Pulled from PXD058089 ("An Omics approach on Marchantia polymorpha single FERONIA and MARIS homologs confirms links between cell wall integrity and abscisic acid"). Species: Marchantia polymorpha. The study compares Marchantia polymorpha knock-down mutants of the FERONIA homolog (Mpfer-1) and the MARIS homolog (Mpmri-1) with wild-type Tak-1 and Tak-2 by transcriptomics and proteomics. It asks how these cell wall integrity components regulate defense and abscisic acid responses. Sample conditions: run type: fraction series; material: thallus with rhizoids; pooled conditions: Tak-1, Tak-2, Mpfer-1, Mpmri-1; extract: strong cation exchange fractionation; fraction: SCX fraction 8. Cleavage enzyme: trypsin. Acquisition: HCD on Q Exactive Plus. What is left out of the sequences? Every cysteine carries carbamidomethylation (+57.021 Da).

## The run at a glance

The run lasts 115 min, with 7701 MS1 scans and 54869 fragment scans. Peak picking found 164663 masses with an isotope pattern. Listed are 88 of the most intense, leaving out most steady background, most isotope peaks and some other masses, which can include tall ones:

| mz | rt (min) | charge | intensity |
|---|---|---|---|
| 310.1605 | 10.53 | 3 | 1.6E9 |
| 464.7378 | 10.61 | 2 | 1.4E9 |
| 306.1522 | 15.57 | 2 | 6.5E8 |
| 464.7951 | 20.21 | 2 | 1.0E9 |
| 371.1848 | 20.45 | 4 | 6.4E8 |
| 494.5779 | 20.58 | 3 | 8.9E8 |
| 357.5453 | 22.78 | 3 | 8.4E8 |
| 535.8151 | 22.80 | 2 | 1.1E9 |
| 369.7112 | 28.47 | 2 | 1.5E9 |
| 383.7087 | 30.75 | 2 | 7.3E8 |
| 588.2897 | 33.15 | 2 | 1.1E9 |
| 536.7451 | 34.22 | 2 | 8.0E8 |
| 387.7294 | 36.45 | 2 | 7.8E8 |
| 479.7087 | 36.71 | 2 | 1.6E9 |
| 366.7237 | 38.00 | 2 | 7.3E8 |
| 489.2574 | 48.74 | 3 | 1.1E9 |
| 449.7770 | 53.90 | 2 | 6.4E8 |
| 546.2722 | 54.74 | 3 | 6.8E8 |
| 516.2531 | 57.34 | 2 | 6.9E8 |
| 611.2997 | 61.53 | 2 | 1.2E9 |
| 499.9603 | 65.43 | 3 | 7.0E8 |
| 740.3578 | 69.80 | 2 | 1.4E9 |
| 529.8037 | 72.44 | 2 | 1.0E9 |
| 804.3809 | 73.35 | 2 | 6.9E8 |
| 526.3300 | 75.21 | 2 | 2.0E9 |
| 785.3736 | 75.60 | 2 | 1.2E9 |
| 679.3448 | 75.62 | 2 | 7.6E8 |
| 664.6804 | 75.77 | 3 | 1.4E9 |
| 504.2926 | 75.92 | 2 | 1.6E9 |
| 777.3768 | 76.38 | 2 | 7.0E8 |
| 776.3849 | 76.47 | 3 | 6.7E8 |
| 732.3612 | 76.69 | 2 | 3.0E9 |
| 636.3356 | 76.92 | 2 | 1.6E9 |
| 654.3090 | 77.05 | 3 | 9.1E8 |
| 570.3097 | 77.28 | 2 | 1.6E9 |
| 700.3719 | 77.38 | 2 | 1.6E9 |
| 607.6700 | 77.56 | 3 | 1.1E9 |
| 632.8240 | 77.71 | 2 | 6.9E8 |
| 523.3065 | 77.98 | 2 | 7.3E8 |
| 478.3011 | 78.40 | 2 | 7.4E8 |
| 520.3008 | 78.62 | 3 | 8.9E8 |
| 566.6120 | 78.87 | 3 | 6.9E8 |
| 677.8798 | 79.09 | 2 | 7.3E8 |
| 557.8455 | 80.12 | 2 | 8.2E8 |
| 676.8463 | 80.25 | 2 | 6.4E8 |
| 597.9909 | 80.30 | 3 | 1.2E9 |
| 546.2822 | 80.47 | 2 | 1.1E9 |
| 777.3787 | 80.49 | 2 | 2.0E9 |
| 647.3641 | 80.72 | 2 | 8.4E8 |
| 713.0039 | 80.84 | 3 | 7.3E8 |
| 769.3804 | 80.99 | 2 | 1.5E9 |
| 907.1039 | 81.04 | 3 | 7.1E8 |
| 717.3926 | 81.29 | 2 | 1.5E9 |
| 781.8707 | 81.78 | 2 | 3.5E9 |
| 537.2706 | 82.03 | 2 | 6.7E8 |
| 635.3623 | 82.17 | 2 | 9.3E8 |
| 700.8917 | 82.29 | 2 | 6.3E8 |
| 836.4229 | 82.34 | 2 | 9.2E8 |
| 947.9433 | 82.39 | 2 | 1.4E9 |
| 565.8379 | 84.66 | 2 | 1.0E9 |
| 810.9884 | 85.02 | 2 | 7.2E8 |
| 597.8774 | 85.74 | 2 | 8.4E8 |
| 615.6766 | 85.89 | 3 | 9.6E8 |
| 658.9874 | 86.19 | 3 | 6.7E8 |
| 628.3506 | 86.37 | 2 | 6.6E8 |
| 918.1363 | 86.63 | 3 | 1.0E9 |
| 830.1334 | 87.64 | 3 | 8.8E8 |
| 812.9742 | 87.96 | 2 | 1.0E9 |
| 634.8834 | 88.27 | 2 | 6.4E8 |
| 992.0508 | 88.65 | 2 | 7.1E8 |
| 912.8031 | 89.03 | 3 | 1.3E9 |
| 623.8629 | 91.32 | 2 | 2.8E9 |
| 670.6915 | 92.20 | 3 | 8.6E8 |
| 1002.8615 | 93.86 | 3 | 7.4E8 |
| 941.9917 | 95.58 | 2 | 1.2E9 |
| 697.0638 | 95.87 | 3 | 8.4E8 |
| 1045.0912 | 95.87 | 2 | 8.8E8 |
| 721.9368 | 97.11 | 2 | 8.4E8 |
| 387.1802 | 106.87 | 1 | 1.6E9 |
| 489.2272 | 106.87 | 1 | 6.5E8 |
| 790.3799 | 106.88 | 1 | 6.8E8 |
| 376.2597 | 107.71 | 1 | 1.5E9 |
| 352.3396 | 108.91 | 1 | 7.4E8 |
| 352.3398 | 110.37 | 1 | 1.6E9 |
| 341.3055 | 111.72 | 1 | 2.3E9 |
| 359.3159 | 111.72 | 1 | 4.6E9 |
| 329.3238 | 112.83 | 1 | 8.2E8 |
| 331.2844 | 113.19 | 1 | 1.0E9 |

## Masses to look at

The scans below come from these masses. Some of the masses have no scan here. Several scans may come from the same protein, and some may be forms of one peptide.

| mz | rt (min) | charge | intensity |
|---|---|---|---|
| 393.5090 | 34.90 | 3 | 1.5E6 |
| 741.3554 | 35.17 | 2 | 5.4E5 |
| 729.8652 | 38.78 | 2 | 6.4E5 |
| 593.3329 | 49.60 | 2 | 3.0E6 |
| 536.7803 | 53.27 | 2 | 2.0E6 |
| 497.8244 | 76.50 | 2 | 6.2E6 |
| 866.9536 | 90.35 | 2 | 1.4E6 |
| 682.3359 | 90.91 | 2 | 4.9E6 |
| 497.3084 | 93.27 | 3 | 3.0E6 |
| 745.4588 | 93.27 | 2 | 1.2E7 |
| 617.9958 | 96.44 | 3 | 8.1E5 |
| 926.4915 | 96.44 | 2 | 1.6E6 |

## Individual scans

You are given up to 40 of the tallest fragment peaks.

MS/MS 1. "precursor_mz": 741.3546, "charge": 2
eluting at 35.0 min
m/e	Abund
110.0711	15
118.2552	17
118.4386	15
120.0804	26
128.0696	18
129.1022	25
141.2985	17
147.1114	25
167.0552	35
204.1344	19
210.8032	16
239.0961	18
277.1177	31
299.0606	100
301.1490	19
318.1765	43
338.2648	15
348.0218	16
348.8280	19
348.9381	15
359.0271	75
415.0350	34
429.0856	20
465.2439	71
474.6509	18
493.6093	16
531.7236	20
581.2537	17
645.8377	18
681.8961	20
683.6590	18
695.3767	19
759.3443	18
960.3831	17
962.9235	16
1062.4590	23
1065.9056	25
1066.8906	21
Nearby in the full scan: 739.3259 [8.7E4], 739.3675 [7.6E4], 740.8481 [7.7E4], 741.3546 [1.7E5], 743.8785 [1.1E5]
Ranking: not identified

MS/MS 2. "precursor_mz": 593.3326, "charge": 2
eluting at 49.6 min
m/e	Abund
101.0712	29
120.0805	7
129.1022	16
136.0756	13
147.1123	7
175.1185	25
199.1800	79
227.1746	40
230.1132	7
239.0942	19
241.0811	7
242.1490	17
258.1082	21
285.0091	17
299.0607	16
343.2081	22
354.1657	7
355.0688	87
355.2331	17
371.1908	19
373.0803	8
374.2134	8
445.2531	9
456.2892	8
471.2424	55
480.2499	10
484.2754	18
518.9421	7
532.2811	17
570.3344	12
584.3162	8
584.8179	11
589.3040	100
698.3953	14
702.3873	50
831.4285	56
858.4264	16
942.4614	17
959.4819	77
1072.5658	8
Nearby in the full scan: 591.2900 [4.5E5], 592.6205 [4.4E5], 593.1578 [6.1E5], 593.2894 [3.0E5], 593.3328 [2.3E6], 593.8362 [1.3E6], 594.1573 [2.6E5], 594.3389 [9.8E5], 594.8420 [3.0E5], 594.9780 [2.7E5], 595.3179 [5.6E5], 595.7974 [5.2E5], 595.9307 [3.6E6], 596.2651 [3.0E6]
Ranking:
1. ILQELGSAAQR [confident, 99%]
From: FBD domain-containing protein (AXG93_3457s1470, A0A176VZJ1)
Ions assigned: 175.1185 (y1 +R); 374.2134 (y3 +AQ); 445.2531 (y4 +A); 532.2811 (y5 +S); 589.3040 (y6 +G); 702.3873 (y7 +L); 831.4285 (y8 +E); 959.4819 (y9 +Q); 480.2499 (y9++); 1072.5658 (y10 +L); 227.1746 (b2 +IL); 355.2331 (b3 +Q); 484.2754 (b4 +E); 942.4614 (y9-NH3); 471.2424 (y9-H2O++); 199.1800 (a2); 584.8179 (precursor-NH3++); 230.1132 (SAA internal); 242.1490 (LQ internal); 258.1082 (QE internal); 371.1908 (LQE internal); 101.0712 (imm(Q))

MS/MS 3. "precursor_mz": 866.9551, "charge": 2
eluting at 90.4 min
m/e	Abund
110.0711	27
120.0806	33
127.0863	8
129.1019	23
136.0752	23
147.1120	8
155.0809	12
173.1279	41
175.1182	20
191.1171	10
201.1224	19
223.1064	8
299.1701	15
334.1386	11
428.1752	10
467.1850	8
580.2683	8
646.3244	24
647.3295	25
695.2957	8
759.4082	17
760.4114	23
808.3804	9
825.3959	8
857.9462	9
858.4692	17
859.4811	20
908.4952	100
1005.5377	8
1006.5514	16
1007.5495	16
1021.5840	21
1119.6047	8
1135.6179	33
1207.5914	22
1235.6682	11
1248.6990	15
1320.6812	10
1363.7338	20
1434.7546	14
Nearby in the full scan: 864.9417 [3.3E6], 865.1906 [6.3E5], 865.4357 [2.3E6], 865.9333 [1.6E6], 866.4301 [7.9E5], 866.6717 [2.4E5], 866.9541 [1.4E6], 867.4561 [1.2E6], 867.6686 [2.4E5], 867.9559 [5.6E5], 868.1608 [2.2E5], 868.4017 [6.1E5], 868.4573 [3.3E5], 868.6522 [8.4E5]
Ranking:
1. GPGSADLNLPAFYAALR [confident, 99%]
From: FBD domain-containing protein (AXG93_3457s1470, A0A176VZJ1)
Ions assigned: 175.1182 (y1 +R); 908.4952 (y8); 1021.5840 (y9 +L); 1135.6179 (y10 +N); 1248.6990 (y11 +L); 1363.7338 (y12 +D); 1434.7546 (y13 +A); 155.0809 (b2 +GP); 825.3959 (b9); 467.1850 (b6-H2O); 580.2683 (b7-H2O); 695.2957 (b8-NH3); 808.3804 (b9-NH3); 127.0863 (a2); 857.9462 (precursor-H2O++); 428.1752 (PGSAD internal); 120.0806 (imm(F)); 136.0752 (imm(Y))
Probable co-eluting peptide: AFDYDLFVIGGGSGGVR, 2+, precursor 865.43. Ions: 334.1386 (b3); 646.3244 (y8); 759.4082 (y9); 1005.5377 (y11)

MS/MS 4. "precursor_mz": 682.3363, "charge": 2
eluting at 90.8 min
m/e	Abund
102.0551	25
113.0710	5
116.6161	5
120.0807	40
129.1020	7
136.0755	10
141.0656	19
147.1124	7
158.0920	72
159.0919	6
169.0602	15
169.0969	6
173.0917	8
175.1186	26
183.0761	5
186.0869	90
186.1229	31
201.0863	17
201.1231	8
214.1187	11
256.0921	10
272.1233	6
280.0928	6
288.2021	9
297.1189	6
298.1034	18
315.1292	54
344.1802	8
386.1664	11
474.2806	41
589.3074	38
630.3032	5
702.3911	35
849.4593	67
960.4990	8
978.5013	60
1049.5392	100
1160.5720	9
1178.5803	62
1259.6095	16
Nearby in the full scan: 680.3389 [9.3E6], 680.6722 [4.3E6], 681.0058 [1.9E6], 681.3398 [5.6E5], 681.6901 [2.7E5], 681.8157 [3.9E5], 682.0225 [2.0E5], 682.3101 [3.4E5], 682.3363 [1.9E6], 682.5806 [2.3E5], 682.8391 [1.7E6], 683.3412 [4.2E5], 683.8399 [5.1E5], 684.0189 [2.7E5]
Ranking:
1. NAEAEFLDWIR [confident, 99%]
From: FBD domain-containing protein (AXG93_3457s1470, A0A176VZJ1)
Ions assigned: 175.1186 (y1 +R); 288.2021 (y2 +I); 474.2806 (y3 +W); 589.3074 (y4 +D); 702.3911 (y5 +L); 849.4593 (y6 +F); 978.5013 (y7 +E); 1049.5392 (y8 +A); 1178.5803 (y9 +E); 186.0869 (b2 +NA); 315.1292 (b3 +E); 386.1664 (b4 +A); 960.4990 (y7-H2O); 1160.5720 (y9-H2O); 169.0602 (b2-NH3); 297.1189 (b3-H2O); 298.1034 (b3-NH3); 158.0920 (a2); 173.0917 (AE-CO internal); 183.0761 (AE-H2O internal); 201.0863 (AE internal); 272.1233 (AEA internal); 102.0551 (imm(E)); 120.0807 (imm(F)); 159.0919 (imm(W))

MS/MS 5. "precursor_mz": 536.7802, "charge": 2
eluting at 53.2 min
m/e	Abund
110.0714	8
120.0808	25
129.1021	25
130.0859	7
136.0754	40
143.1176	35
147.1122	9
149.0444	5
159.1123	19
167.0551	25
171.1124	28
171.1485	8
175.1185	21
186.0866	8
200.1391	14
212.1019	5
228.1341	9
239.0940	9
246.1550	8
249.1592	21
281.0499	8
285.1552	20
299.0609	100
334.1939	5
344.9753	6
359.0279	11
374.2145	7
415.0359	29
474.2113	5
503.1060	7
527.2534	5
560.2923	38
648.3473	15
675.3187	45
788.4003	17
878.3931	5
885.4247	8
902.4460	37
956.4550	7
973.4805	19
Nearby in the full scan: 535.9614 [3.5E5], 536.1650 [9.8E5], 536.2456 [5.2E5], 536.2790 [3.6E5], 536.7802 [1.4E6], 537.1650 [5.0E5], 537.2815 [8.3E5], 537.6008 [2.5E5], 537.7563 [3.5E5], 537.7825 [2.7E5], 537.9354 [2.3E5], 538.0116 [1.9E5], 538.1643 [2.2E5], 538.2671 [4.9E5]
Ranking:
1. VANLDWQAR [confident, 99%]
From: Alpha-type protein kinase domain-containing protein (AXG93_1420s1030, A0A176VWR4)
Ions assigned: 175.1185 (y1 +R); 246.1550 (y2 +A); 374.2145 (y3 +Q); 560.2923 (y4 +W); 675.3187 (y5 +D); 788.4003 (y6 +L); 902.4460 (y7 +N); 973.4805 (y8 +A); 171.1124 (b2 +VA); 285.1552 (b3 +N); 885.4247 (y7-NH3); 956.4550 (y8-NH3); 143.1176 (a2); 186.0866 (AN internal); 200.1391 (NL-CO internal); 228.1341 (NL internal)

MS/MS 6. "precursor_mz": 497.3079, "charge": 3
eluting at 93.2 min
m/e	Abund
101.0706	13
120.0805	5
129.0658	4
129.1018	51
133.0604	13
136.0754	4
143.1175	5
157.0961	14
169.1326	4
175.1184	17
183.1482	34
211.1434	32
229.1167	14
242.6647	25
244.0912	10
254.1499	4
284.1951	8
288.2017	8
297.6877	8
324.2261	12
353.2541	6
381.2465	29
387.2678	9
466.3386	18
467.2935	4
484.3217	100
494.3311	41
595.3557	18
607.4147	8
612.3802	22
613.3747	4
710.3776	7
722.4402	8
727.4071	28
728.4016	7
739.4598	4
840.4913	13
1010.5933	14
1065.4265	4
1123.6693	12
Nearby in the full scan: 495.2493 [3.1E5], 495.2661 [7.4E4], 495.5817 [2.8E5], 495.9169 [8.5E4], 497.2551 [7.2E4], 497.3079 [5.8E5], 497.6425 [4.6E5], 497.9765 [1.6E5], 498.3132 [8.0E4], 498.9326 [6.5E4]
Ranking:
1. GVPILGIIDQPVLR [confident, 99%]
From: histidinol-phosphatase (AXG93_59s1040, A0A176W2K3)
Ions assigned: 175.1184 (y1 +R); 288.2017 (y2 +L); 387.2678 (y3 +V); 484.3217 (y4 +P); 242.6647 (y4++); 612.3802 (y5 +Q); 727.4071 (y6 +D); 840.4913 (y7 +I); 1010.5933 (y9 +GI); 1123.6693 (y10 +L); 157.0961 (b2 +GV); 254.1499 (b3 +P); 467.2935 (y4-NH3); 595.3557 (y5-NH3); 710.3776 (y6-NH3); 129.1018 (a2); 183.1482 (PI-CO internal); 211.1434 (PI internal); 229.1167 (ID internal); 244.0912 (DQ internal); 284.1951 (ILG internal); 324.2261 (PIL internal); 381.2465 (PILG internal); 494.3311 (PILGI internal); 607.4147 (PILGII internal); 101.0706 (imm(Q))

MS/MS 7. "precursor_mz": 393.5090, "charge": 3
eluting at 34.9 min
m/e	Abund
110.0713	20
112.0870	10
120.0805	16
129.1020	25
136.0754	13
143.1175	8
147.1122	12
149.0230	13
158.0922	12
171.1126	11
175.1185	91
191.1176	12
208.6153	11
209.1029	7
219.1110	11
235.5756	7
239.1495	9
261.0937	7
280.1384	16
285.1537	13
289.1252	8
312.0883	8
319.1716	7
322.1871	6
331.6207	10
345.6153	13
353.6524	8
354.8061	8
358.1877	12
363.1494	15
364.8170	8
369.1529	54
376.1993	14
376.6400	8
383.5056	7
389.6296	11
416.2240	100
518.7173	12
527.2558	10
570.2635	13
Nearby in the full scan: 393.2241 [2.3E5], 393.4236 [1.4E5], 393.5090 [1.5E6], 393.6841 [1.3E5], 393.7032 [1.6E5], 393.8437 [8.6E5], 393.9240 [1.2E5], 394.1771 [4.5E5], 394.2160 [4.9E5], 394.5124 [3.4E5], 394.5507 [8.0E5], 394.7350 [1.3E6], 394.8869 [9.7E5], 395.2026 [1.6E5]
Ranking: not identified

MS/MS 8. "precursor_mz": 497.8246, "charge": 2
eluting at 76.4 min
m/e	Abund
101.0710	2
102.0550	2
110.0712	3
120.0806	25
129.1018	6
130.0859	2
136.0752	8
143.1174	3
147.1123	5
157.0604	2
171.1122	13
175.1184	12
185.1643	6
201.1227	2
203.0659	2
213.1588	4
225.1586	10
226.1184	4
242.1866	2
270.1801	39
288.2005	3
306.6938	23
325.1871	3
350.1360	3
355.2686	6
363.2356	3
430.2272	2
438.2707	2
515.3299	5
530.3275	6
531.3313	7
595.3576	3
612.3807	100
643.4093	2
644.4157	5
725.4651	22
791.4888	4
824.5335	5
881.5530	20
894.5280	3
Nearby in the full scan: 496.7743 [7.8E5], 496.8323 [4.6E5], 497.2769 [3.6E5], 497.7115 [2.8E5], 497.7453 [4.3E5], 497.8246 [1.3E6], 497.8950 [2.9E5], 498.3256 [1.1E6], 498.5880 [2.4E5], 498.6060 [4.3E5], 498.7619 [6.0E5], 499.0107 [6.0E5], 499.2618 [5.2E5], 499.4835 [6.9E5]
Ranking:
1. LGVLPQVIR [confident, 99%]
From: FBD domain-containing protein (AXG93_3457s1470, A0A176VZJ1)
Ions assigned: 175.1184 (y1 +R); 288.2005 (y2 +I); 515.3299 (y4 +QV); 612.3807 (y5 +P); 306.6938 (y5++); 725.4651 (y6 +L); 363.2356 (y6++); 824.5335 (y7 +V); 881.5530 (y8 +G); 171.1122 (b2 +LG); 270.1801 (b3 +V); 595.3576 (y5-NH3); 143.1174 (a2); 242.1866 (a3); 185.1643 (VL-CO internal); 213.1588 (VL internal); 226.1184 (PQ internal); 325.1871 (PQV internal); 438.2707 (VLPQ internal); 101.0710 (imm(Q))

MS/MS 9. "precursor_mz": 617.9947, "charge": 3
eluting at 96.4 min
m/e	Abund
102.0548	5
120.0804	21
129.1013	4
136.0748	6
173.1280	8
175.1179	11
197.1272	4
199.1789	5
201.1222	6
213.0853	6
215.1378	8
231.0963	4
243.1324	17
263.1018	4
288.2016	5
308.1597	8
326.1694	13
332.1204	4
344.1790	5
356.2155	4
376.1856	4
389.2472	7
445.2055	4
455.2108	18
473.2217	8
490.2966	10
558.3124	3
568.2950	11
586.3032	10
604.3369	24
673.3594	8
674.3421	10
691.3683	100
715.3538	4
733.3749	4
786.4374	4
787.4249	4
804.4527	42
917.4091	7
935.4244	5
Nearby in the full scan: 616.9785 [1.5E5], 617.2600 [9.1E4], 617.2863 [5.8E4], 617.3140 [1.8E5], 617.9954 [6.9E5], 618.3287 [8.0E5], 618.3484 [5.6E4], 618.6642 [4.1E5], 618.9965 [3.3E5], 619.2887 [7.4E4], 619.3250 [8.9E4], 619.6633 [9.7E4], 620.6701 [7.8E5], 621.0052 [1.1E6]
Ranking:
1. ETLELFDSLISNTTLR [confident, 99%]
From: FBD domain-containing protein (AXG93_3457s1470, A0A176VZJ1)
Ions assigned: 175.1179 (y1 +R); 288.2016 (y2 +L); 389.2472 (y3 +T); 490.2966 (y4 +T); 604.3369 (y5 +N); 691.3683 (y6 +S); 804.4527 (y7 +I); 231.0963 (b2 +ET); 344.1790 (b3 +L); 473.2217 (b4 +E); 586.3032 (b5 +L); 733.3749 (b6 +F); 935.4244 (b8 +DS); 673.3594 (y6-H2O); 674.3421 (y6-NH3); 786.4374 (y7-H2O); 787.4249 (y7-NH3); 213.0853 (b2-H2O); 326.1694 (b3-H2O); 455.2108 (b4-H2O); 568.2950 (b5-H2O); 102.0548 (a1); 558.3124 (a5); 173.1280 (SL-CO internal); 197.1272 (TL-H2O internal); 201.1222 (SL internal); 215.1378 (TL internal); 243.1324 (LE internal); 263.1018 (FD internal); 356.2155 (LEL internal); 376.1856 (LFD internal); 120.0804 (imm(F))

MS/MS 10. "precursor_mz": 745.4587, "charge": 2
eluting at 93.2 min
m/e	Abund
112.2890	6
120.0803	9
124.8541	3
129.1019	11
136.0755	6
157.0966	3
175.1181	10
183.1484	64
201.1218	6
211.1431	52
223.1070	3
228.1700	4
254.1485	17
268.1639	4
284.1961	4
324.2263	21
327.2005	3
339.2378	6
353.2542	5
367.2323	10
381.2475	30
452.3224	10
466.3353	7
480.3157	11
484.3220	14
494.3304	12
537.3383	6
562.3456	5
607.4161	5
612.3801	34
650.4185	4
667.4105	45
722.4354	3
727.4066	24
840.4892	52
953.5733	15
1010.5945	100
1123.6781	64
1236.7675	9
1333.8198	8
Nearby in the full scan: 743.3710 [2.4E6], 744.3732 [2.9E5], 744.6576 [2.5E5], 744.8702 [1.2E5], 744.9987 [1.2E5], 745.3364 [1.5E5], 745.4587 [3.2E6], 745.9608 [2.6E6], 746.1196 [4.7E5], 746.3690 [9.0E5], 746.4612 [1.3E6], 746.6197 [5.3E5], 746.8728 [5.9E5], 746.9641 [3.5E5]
Same neutral mass as scan 6, at another charge and at about the same time. Shared peaks include scan 6's b3, y1, y4, y5, y6, y7, y9 and y10.
Ranking:
1. GVPILGIIDQPVLR [confident, 99%]
From: histidinol-phosphatase (AXG93_59s1040, A0A176W2K3)
Ions assigned: 175.1181 (y1 +R); 484.3220 (y4 +PVL); 612.3801 (y5 +Q); 727.4066 (y6 +D); 840.4892 (y7 +I); 953.5733 (y8 +I); 1010.5945 (y9 +G); 1123.6781 (y10 +L); 562.3456 (y10++); 1236.7675 (y11 +I); 1333.8198 (y12 +P); 667.4105 (y12++); 157.0966 (b2 +GV); 254.1485 (b3 +P); 367.2323 (b4 +I); 480.3157 (b5 +L); 537.3383 (b6 +G); 650.4185 (b7 +I); 129.1019 (a2); 339.2378 (a4); 452.3224 (a5); 183.1484 (PI-CO internal); 211.1431 (PI internal); 284.1961 (ILG internal); 324.2263 (PIL internal); 381.2475 (PILG internal); 494.3304 (PILGI internal); 607.4161 (PILGII internal)

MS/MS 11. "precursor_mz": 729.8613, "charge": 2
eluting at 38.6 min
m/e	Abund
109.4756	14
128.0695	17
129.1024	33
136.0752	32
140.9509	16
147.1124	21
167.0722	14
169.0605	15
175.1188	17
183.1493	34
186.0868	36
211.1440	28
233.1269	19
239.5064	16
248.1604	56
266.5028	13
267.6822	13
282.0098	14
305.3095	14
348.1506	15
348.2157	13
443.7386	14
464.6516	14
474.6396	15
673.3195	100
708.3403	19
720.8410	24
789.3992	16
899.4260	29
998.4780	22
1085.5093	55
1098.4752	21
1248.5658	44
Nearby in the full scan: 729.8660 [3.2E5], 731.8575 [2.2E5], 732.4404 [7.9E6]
Ranking:
1. LPYSVEQHAADTK [fairly confident, 90%]
From: Alpha-type protein kinase domain-containing protein (AXG93_1420s1030, A0A176VWR4)
Ions assigned: 147.1124 (y1 +K); 248.1604 (y2 +T); 899.4260 (y8); 998.4780 (y9 +V); 1085.5093 (y10 +S); 1248.5658 (y11 +Y); 673.3195 (y12++ +P); 211.1440 (b2 +LP); 129.1024 (y1-H2O); 183.1493 (a2); 136.0752 (imm(Y))

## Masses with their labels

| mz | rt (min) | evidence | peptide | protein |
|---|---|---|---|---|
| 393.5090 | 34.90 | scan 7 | not assigned | - |
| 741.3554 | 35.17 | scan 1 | not assigned | - |
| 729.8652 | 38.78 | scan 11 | LPYSVEQHAADTK | Alpha-type protein kinase domain-containing protein (A0A176VWR4) |
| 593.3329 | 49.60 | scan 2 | ILQELGSAAQR | FBD domain-containing protein (A0A176VZJ1) |
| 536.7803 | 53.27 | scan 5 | VANLDWQAR | Alpha-type protein kinase domain-containing protein (A0A176VWR4) |
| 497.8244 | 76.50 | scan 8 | LGVLPQVIR | FBD domain-containing protein (A0A176VZJ1) |
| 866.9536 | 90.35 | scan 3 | GPGSADLNLPAFYAALR | FBD domain-containing protein (A0A176VZJ1) |
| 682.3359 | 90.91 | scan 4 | NAEAEFLDWIR | FBD domain-containing protein (A0A176VZJ1) |
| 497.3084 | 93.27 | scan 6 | GVPILGIIDQPVLR | histidinol-phosphatase (A0A176W2K3) |
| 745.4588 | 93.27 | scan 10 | GVPILGIIDQPVLR | histidinol-phosphatase (A0A176W2K3) |
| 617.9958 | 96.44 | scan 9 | ETLELFDSLISNTTLR | FBD domain-containing protein (A0A176VZJ1) |
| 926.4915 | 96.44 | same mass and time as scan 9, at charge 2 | ETLELFDSLISNTTLR | FBD domain-containing protein (A0A176VZJ1) |

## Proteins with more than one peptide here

- Scans 2, 3, 4, 8 and 9: 5 peptides of FBD domain-containing protein (AXG93_3457s1470, A0A176VZJ1). These scans cover residues 36-46, 134-142, 164-179, 230-246 and 264-274 of its 394 residues.
- Scans 5 and 11: 2 peptides of Alpha-type protein kinase domain-containing protein (AXG93_1420s1030, A0A176VWR4). These scans cover residues 62-74 and 190-198 of its 1987 residues.